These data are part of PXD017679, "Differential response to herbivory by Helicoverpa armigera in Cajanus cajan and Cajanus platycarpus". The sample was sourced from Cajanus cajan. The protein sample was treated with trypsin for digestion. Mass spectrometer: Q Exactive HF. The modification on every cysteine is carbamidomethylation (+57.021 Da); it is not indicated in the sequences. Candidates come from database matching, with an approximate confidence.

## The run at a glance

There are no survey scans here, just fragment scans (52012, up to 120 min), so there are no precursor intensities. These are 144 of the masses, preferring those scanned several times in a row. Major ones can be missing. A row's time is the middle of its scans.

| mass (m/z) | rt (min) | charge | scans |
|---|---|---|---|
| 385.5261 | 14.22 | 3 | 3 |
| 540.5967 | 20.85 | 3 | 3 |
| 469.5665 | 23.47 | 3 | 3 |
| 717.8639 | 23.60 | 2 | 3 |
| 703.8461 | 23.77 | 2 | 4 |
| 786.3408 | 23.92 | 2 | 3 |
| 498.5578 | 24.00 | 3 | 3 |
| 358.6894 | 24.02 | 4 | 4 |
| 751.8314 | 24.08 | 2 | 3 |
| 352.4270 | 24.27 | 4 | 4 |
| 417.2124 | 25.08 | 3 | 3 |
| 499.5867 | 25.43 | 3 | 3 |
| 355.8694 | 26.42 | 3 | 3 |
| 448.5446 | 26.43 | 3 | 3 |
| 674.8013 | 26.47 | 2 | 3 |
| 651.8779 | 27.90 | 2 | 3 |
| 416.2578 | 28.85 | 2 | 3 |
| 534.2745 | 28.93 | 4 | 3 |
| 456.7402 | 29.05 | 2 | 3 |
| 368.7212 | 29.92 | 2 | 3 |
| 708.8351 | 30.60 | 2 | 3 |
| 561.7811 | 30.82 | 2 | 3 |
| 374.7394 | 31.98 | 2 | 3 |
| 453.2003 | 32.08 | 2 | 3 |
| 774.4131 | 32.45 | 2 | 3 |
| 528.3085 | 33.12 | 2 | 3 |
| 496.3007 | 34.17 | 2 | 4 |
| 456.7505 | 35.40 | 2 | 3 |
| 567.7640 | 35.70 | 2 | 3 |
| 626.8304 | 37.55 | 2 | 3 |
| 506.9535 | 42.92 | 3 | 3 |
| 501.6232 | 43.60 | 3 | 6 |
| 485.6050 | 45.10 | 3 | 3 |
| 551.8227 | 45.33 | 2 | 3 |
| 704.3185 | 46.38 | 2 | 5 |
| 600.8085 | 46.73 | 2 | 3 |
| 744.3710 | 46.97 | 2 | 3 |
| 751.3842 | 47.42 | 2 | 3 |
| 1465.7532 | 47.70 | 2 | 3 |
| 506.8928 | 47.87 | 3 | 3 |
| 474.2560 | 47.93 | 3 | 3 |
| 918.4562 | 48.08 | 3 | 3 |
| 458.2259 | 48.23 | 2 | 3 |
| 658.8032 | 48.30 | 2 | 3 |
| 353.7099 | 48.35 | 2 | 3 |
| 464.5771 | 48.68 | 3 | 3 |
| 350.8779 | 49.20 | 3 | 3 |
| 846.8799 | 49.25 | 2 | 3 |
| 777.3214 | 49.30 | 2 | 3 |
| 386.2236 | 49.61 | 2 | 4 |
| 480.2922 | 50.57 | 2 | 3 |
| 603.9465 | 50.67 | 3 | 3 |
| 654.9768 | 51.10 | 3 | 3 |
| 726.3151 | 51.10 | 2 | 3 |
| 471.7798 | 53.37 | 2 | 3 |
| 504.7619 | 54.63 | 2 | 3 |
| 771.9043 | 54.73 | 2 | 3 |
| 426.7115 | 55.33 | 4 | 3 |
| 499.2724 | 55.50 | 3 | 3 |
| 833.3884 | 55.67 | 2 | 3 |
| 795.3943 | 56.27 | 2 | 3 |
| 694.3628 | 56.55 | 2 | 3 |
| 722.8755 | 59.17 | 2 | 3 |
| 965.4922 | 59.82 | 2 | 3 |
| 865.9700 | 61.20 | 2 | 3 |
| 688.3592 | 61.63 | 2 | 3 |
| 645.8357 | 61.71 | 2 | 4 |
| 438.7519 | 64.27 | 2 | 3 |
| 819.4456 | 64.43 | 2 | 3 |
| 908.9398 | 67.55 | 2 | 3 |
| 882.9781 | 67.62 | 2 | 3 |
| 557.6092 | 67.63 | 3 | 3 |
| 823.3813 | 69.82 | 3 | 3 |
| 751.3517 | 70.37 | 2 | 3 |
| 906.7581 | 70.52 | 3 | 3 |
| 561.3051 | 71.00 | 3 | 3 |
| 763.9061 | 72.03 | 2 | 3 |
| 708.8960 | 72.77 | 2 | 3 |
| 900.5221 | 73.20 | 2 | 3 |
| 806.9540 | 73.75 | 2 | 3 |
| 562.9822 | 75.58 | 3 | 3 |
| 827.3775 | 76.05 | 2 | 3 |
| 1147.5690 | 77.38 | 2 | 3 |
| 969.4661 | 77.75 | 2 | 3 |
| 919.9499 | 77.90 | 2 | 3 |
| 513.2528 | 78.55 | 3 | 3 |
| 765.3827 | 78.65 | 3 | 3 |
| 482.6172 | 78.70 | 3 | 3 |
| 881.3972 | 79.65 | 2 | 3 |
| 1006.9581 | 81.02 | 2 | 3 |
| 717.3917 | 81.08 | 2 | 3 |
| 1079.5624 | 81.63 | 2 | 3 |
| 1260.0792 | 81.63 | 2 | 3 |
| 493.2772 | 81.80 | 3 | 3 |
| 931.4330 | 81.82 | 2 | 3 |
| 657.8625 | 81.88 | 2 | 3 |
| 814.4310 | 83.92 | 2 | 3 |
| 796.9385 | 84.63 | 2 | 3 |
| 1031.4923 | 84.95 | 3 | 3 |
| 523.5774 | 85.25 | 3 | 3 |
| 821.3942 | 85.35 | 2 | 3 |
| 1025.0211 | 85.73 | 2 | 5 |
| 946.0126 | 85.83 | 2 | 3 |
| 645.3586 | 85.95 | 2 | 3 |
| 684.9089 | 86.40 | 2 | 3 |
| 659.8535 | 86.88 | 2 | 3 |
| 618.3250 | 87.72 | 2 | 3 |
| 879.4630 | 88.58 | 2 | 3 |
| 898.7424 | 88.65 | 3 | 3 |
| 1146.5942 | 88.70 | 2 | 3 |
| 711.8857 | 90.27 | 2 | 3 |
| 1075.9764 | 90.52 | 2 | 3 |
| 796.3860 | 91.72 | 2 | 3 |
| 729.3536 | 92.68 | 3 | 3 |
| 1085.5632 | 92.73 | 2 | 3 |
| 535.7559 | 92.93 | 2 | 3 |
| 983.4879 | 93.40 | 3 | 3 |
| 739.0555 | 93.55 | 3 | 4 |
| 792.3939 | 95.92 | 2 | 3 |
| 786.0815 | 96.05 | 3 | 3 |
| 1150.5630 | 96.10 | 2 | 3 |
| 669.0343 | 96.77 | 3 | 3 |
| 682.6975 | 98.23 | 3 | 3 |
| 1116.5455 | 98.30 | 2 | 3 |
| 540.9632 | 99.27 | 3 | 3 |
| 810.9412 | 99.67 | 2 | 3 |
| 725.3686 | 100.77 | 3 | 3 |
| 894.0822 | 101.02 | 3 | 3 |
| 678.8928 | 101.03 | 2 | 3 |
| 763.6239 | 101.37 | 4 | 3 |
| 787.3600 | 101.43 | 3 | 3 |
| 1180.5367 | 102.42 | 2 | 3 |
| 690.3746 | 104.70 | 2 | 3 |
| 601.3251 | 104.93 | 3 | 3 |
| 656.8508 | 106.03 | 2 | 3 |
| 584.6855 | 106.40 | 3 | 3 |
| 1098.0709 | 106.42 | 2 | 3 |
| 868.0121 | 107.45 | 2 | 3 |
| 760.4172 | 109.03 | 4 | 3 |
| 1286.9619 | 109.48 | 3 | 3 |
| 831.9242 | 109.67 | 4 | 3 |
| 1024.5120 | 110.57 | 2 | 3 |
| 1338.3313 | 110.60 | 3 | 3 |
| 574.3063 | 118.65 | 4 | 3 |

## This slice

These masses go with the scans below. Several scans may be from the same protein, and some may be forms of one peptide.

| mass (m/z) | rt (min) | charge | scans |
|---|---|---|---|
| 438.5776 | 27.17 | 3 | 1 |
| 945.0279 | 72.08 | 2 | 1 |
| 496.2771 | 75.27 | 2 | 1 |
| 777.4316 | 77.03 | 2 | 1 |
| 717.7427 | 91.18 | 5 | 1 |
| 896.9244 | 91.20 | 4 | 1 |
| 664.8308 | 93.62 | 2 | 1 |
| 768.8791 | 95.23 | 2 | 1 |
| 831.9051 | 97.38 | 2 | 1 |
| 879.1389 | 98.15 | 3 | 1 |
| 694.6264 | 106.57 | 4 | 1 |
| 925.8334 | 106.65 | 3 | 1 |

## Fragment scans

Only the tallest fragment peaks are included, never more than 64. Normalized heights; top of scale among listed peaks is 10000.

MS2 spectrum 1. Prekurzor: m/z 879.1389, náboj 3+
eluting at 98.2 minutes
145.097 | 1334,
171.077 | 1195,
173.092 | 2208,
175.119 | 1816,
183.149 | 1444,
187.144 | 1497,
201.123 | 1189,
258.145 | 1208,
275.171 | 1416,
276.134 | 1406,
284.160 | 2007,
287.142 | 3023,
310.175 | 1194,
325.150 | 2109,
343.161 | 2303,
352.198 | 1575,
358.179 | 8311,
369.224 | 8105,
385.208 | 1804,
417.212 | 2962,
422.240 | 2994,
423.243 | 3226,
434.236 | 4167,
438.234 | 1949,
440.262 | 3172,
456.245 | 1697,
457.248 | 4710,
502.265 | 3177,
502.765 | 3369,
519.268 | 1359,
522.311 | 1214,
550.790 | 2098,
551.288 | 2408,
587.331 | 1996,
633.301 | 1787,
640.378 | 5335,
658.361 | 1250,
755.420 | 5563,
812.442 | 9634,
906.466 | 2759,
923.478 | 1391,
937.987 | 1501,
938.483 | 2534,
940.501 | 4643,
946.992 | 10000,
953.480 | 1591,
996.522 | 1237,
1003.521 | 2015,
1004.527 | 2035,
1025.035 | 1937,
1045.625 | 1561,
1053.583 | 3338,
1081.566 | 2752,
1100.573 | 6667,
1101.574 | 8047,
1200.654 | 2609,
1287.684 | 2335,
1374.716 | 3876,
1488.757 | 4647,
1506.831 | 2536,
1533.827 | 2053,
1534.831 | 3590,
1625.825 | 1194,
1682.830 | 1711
Fragment assignments: 175.12: y1, 369.22: y3, 440.26: y4, 658.36: y6, 755.42: y7, 812.44: y8, 940.50: y9, 1053.58: y10, 1200.65: y11, 1287.68: y12, 1374.72: y13, 1488.76: y14, 1625.83: y15, 1682.83: y16, 946.99: y18++, 996.52: y19++, 173.09: b2, 1025.04: b21++, 352.20: y3-NH3, 923.48: y9-NH3, 937.99: y18-H2O++, 938.48: y18-NH3++, 343.16: b4-H2O, 456.25: b5-H2O, 145.10: a2, 519.27: int. PLGHN
Putative peptide: ATSTLLGVPLGHNSSFLQGPAFAPPR
Reliability: 99%
Source protein: arginase (KK1_021165, A0A151UC60)

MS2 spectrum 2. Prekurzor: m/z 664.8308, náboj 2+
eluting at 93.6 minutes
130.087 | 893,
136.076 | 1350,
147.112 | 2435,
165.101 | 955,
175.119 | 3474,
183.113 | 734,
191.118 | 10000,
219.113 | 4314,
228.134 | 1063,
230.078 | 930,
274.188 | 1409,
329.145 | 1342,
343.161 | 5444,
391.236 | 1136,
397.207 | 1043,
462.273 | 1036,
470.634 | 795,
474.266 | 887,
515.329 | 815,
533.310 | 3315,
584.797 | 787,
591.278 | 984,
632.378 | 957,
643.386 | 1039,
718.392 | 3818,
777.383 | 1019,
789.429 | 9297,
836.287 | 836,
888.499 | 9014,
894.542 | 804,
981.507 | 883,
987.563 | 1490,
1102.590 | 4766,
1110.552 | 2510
Fragment assignments: 147.11: y1, 391.24: y3, 462.27: y4, 533.31: y5, 632.38: y6, 981.51: y9, 1110.55: y10, 219.11: b2, 130.09: y1-NH3, 191.12: a2
Putative peptide: AFESDFVAAMIK
Reliability: 99%
Source protein: Peroxidase (KK1_005568, A0A151U0W1)
Likely also present: LNDVVAMIAEVR, 2+, precursor 665.36. Ions: 175.12: y1, 228.13: b2, 274.19: y2, 343.16: b3, 474.27: y4, 718.39: y6, 789.43: y7, 888.50: y8, 987.56: y9, 1102.59: y10

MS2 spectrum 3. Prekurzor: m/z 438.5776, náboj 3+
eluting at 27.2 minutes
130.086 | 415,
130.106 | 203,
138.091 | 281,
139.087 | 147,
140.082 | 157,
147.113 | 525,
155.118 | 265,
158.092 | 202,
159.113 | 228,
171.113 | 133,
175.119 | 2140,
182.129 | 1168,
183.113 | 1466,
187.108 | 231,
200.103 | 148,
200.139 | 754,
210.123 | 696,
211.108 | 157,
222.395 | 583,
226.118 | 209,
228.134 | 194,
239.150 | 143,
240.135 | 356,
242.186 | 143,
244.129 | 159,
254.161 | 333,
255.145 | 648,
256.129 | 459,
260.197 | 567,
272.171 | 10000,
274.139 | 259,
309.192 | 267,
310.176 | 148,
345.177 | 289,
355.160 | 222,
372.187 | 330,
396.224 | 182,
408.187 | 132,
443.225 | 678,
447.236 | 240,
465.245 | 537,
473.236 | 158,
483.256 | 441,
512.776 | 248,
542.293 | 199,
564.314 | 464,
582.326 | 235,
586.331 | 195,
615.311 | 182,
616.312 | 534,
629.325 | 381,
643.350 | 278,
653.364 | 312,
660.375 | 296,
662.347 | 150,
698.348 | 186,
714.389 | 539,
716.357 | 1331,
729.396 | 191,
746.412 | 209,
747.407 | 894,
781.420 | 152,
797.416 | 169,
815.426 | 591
Fragment assignments: 175.12: y1, 272.17: y2, 643.35: y5, 564.31: y10++, 187.11: b2, 158.09: y1-NH3, 254.16: y2-H2O, 255.15: y2-NH3, 396.22: b4-H2O, 483.26: b5-H2O, 653.36: b7-H2O, 512.78: b10-H2O++, 159.11: a2, 171.11: int. AV, 200.14: int. VQ-CO, 228.13: int. VQ, 372.19: int. AK(+43.01)E
Putative peptide: SVVQSAVAK(+43.01)EPR
Reliability: 35%
Lower-ranked matches: something unlisted 65%
Source protein: Peroxidase (KK1_005568, A0A151U0W1), if the peptide is right

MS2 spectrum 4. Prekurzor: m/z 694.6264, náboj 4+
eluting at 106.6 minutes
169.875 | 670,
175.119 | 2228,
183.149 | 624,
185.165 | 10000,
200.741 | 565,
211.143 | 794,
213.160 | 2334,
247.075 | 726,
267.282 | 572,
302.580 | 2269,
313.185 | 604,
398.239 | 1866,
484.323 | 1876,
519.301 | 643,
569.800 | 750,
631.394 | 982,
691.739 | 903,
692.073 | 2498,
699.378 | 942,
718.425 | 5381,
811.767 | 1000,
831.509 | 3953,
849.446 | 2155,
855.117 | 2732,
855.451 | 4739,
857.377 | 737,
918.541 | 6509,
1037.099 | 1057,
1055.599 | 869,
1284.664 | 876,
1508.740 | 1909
Fragment assignments: 175.12: y1, 484.32: y4, 631.39: y5, 718.43: y6, 831.51: y7, 918.54: y8, 1055.60: y9, 1284.66: y12, 699.38: y13++, 1037.10: y19++, 691.74: y19+++, 855.12: y23+++, 213.16: b2, 519.30: y9-H2O++, 185.17: a2, 183.15: int. PL-CO, 211.14: int. PL, 247.08: int. MD, 855.45: y23+++ isotope
Putative peptide: LVMDEDPLRPLVLGGDHSISFPVIR
Reliability: 90%
Source protein: arginase (KK1_021165, A0A151UC60)

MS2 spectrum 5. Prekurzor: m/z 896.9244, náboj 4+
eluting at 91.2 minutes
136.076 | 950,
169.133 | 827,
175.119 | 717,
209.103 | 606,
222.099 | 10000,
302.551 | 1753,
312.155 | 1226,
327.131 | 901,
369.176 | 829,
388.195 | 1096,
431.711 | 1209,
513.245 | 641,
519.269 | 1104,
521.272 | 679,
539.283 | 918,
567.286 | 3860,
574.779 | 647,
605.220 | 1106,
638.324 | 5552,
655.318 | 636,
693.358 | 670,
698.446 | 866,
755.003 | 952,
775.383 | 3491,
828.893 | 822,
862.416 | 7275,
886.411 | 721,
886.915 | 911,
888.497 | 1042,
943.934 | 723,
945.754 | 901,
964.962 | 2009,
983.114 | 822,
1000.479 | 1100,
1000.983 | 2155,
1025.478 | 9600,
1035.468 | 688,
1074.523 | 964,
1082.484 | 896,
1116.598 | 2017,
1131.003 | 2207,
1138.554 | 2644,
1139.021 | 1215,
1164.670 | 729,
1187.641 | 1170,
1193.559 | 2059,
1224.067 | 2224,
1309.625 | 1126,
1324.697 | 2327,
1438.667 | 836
Fragment assignments: 175.12: y1, 567.29: y5, 638.32: y6, 775.38: y7, 388.20: y7++, 862.42: y8, 431.71: y8++, 1025.48: y9, 513.25: y9++, 1138.55: y10, 1309.63: y12, 655.32: y12++, 1438.67: y13, 828.89: y15++, 886.41: y16++, 1082.48: y19++, 1131.00: y20++, 539.28: b6, 888.50: b9, 1116.60: b11, 1187.64: b12, 1324.70: b13, 964.96: b18++, 1000.48: b19++, 1224.07: b23++, 983.11: b27+++, 521.27: b6-H2O, 209.10: int. AH, 312.16: int. PVD, 327.13: int. PDN, 369.18: int. GPVD, 605.22: int. PDNYD, 136.08: imm Y, 886.92: y16++ isotope, 1000.98: b19++ isotope
Putative peptide: LGGPVDVLHLDAHPDNYDAFEGNIYSHASSFAR
Reliability: 99%
Source protein: arginase (KK1_021165, A0A151UC60)

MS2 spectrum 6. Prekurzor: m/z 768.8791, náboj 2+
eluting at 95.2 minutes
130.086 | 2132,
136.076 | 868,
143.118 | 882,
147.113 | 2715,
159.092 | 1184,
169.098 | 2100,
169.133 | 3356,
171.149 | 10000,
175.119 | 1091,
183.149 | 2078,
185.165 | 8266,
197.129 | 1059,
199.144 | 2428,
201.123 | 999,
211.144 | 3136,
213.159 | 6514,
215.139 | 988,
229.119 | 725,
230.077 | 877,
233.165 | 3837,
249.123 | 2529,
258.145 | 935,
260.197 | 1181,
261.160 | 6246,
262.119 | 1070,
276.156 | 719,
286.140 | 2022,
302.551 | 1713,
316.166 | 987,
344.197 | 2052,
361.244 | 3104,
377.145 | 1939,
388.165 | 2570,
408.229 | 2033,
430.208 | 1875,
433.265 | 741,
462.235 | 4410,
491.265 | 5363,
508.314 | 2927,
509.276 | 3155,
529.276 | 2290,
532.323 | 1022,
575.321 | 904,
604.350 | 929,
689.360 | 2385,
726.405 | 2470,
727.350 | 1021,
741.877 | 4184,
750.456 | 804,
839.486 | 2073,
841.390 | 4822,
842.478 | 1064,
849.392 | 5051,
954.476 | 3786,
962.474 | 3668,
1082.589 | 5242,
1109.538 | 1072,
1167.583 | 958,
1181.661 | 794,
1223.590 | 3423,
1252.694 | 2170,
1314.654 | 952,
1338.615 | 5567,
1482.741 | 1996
Fragment assignments: 147.11: y1, 276.16: y2, 462.24: y3, 575.32: y4, 689.36: y5, 849.39: y6, 962.47: y7, 1109.54: y8, 1223.59: y10, 1338.62: y11, 199.14: b2, 130.09: y1-NH3, 258.15: y2-H2O, 171.15: a2, 230.08: int. DGG, 262.12: int. GGF, 377.15: int. DGGF, 388.17: int. LCN, 159.09: imm W
Putative peptide: VVDGGFLCNLWEK
Reliability: 99%
Source protein: Uncharacterized protein At4g14100 family (KK1_048412, A0A151QM09)

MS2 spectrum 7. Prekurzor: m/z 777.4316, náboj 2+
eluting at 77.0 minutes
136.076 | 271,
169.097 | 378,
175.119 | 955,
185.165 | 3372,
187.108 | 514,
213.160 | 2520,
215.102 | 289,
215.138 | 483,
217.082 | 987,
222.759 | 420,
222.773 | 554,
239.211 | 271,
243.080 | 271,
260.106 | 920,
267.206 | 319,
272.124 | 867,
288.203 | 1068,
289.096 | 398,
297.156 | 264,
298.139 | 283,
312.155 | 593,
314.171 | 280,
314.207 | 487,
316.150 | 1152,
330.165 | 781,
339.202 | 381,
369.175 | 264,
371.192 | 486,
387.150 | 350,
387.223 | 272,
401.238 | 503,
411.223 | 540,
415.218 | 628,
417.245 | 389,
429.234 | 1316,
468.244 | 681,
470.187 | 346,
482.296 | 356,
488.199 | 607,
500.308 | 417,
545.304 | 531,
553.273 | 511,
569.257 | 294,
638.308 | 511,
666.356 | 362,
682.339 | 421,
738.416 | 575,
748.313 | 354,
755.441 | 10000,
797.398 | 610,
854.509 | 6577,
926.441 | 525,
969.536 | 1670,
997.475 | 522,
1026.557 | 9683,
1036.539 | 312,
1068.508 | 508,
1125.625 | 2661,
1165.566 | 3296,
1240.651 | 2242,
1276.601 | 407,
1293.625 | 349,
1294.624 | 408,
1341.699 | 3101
Fragment assignments: 175.12: y1, 288.20: y2, 417.25: y3, 545.30: y4, 755.44: y6, 854.51: y7, 969.54: y8, 1026.56: y9, 1125.63: y10, 1240.65: y11, 1341.70: y12, 213.16: b2, 314.21: b3, 429.23: b4, 738.42: y6-NH3, 411.22: b4-H2O, 682.34: b7-H2O, 185.17: a2, 401.24: a4, 187.11: int. DV-CO, 215.10: int. DV, 215.14: int. LT, 217.08: int. TD, 272.12: int. DVG, 298.14: int. TDV-H2O, 312.16: int. DVP, 316.15: int. TDV, 330.17: int. LTD, 339.20: int. PIQ, 369.18: int. GDVP, 371.19: int. IQE, 387.15: int. DVGD, 468.24: int. PIQE
Putative peptide: VLTDVGDVPIQEIR
Reliability: 99%
Source protein: arginase (KK1_021165, A0A151UC60)

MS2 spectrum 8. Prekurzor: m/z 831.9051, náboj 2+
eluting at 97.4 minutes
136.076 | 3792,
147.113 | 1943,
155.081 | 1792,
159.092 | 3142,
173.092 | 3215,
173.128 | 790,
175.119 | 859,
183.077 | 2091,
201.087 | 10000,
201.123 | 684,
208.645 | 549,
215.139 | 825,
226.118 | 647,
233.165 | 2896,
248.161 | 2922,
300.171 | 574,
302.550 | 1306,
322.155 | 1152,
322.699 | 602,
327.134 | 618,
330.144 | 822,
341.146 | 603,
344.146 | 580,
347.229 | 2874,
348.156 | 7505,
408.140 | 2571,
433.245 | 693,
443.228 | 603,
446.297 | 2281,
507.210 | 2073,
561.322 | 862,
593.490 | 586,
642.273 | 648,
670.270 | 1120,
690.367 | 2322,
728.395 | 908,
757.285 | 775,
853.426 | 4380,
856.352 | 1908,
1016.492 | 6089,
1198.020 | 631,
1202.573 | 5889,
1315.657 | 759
Fragment assignments: 147.11: y1, 248.16: y2, 347.23: y3, 446.30: y4, 561.32: y5, 690.37: y6, 853.43: y7, 1016.49: y8, 1202.57: y9, 1315.66: y10, 201.09: b2, 348.16: b3, 183.08: b2-H2O, 330.14: b3-H2O, 443.23: b4-H2O, 173.09: a2, 173.13: int. VT-CO, 201.12: int. VT, 300.17: int. IW, 327.13: int. YY, 344.15: int. EDV, 408.14: int. YED, 507.21: int. YEDV, 136.08: imm Y, 159.09: imm W
Putative peptide: EAFIWYYEDVVTK
Reliability: 99%
Source protein: Uncharacterized protein At4g14100 family (KK1_048412, A0A151QM09)

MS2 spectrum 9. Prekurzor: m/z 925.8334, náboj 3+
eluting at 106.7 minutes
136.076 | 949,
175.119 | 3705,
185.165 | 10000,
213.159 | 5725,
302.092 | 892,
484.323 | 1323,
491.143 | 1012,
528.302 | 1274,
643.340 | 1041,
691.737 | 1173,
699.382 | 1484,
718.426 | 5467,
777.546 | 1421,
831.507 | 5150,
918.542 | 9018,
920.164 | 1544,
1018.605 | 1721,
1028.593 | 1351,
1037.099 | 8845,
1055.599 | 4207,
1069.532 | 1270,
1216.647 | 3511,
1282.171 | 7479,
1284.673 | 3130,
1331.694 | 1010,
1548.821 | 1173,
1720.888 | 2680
The same neutral mass as scan 4, at another charge and at about the same time. The peaks in common include scan 4's y4, y6, y7, y8, y9, y12, y13++ and y19++.
Fragment assignments: 175.12: y1, 484.32: y4, 718.43: y6, 831.51: y7, 918.54: y8, 1055.60: y9, 528.30: y9++, 1284.67: y12, 699.38: y13++, 1037.10: y19++, 1216.65: y22++, 1282.17: y23++, 1331.69: y24++, 213.16: b2, 1069.53: b9, 1720.89: b16, 1028.59: y19-NH3++, 185.17: a2, 920.16: precursor-NH3+++, 491.14: int. MDED
Putative peptide: LVMDEDPLRPLVLGGDHSISFPVIR
Reliability: 99%
Source protein: arginase (KK1_021165, A0A151UC60)

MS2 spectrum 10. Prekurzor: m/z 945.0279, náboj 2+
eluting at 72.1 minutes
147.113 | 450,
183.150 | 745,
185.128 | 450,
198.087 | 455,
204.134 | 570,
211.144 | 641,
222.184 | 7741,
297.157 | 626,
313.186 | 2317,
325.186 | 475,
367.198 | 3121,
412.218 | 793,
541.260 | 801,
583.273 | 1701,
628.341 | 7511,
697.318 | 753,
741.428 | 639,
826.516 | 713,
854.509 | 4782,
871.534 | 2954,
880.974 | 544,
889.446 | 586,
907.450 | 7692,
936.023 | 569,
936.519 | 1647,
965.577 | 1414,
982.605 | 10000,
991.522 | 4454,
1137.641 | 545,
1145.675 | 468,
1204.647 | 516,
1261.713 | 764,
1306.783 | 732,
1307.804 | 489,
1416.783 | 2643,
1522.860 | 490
Fragment assignments: 147.11: y1, 204.13: y2, 367.20: y3, 583.27: y5, 697.32: y6, 907.45: y8, 1261.71: y11, 628.34: b6, 741.43: b7, 854.51: b8, 982.61: b9, 1306.78: b12, 1522.86: b14, 889.45: y8-H2O, 965.58: b9-NH3, 826.52: a8, 936.02: precursor-H2O++, 936.52: precursor-NH3++, 183.15: int. PL-CO, 211.14: int. PL, 325.19: int. PLN, 412.22: int. PLNS, 541.26: int. PLNSE
Putative peptide: RTVVGDLLKPLNSEYGK
Reliability: 99%
Source protein: Photosystem II reaction center protein H (psbH, A0A151SXV9)

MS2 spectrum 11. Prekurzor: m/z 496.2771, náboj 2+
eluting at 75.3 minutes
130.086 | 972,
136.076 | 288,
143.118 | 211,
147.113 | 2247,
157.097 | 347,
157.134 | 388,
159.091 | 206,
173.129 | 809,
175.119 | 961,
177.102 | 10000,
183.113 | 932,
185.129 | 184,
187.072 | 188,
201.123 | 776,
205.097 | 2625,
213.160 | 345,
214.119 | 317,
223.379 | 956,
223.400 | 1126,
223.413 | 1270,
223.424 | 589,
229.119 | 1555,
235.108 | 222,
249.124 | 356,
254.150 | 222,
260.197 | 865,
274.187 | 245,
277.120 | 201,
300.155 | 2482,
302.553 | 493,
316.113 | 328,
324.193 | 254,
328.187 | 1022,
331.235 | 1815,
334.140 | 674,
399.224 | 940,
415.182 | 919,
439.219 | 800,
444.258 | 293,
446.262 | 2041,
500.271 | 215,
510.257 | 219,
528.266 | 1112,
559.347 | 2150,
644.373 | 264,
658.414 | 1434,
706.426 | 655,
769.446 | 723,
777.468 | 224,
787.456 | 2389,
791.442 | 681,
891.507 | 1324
Fragment assignments: 147.11: y1, 260.20: y2, 331.24: y3, 446.26: y4, 559.35: y5, 658.41: y6, 787.46: y7, 205.10: b2, 334.14: b3, 130.09: y1-NH3, 769.45: y7-H2O, 177.10: a2, 157.13: int. AI-CO, 185.13: int. AI, 187.07: int. DA, 201.12: int. EV-CO, 213.16: int. VI, 229.12: int. EV, 249.12: int. FE-CO, 277.12: int. FE, 300.16: int. IDA, 328.19: int. VID, 399.22: int. VIDA
Putative peptide: GFEVIDAIK
Reliability: 99%
Source protein: Peroxidase (KK1_005568, A0A151U0W1)

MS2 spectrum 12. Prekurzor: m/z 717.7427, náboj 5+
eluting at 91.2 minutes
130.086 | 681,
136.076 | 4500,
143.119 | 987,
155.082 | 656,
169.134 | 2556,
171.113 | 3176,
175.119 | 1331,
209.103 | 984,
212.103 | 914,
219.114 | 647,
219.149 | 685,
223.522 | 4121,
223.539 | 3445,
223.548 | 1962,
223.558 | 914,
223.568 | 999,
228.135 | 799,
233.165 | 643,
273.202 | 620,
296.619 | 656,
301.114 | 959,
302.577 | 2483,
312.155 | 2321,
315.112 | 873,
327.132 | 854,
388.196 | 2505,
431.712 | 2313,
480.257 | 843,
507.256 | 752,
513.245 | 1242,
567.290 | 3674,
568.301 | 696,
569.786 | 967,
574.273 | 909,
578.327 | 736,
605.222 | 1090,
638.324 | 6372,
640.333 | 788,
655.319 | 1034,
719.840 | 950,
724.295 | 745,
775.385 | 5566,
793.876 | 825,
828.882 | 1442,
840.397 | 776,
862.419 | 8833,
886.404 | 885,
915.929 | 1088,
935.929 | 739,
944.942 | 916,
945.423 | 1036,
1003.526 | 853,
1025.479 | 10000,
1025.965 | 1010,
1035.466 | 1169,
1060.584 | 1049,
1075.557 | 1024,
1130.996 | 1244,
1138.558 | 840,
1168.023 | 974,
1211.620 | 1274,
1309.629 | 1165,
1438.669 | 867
The same neutral mass as scan 5, at another charge and at about the same time. Recurring here: scan 5's y9, y9++, y10, y12, y12++, y13, y16++ and y20++.
Fragment assignments: 175.12: y1, 480.26: y4, 567.29: y5, 638.32: y6, 775.39: y7, 388.20: y7++, 862.42: y8, 431.71: y8++, 1025.48: y9, 513.25: y9++, 1138.56: y10, 569.79: y10++, 1309.63: y12, 655.32: y12++, 1438.67: y13, 719.84: y13++, 886.40: y16++, 1131.00: y20++, 945.42: y25+++, 171.11: b2, 228.14: b3, 143.12: a2, 155.08: int. GP, 209.10: int. AH, 212.10: int. GGP, 219.11: int. AF, 301.11: int. EGN, 312.16: int. PVD, 327.13: int. PDN, 605.22: int. PDNYD, 136.08: imm Y
Putative peptide: LGGPVDVLHLDAHPDNYDAFEGNIYSHASSFAR
Reliability: 99%
Source protein: arginase (KK1_021165, A0A151UC60)

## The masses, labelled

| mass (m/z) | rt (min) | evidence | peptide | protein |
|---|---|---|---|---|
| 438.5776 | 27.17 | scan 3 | SVVQSAVAK(+43.01)EPR (only a guess) | Peroxidase (A0A151U0W1), if the peptide is right |
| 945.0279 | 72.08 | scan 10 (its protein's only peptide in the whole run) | RTVVGDLLKPLNSEYGK | psbH (rests on one peptide) |
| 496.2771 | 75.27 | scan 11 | GFEVIDAIK | Peroxidase (A0A151U0W1) |
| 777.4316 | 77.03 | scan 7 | VLTDVGDVPIQEIR | arginase (A0A151UC60) |
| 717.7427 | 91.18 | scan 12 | LGGPVDVLHLDAHPDNYDAFEGNIYSHASSFAR | arginase (A0A151UC60) |
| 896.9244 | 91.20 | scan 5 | LGGPVDVLHLDAHPDNYDAFEGNIYSHASSFAR | arginase (A0A151UC60) |
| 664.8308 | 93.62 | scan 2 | AFESDFVAAMIK | Peroxidase (A0A151U0W1) |
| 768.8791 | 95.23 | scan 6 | VVDGGFLCNLWEK | Uncharacterized protein At4g14100 family (A0A151QM09) |
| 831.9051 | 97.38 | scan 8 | EAFIWYYEDVVTK | Uncharacterized protein At4g14100 family (A0A151QM09) |
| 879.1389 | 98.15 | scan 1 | ATSTLLGVPLGHNSSFLQGPAFAPPR | arginase (A0A151UC60) |
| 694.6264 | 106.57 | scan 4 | LVMDEDPLRPLVLGGDHSISFPVIR | arginase (A0A151UC60) |
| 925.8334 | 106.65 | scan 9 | LVMDEDPLRPLVLGGDHSISFPVIR | arginase (A0A151UC60) |

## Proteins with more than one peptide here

- Scans 1, 4, 5, 7, 9 and 12: 4 peptides of arginase (KK1_021165, A0A151UC60). These scans cover residues 64-89, 114-127, 146-170 and 176-208 of its 337 residues.
- Scans 2 and 11: 2 peptides of Peroxidase (KK1_005568, A0A151U0W1). These scans cover residues 101-109 and 292-303 of its 325 residues. Scan 3 may belong here too.
- Scans 6 and 8: 2 peptides of Uncharacterized protein At4g14100 family (KK1_048412, A0A151QM09). These scans cover residues 123-148 of its 213 residues.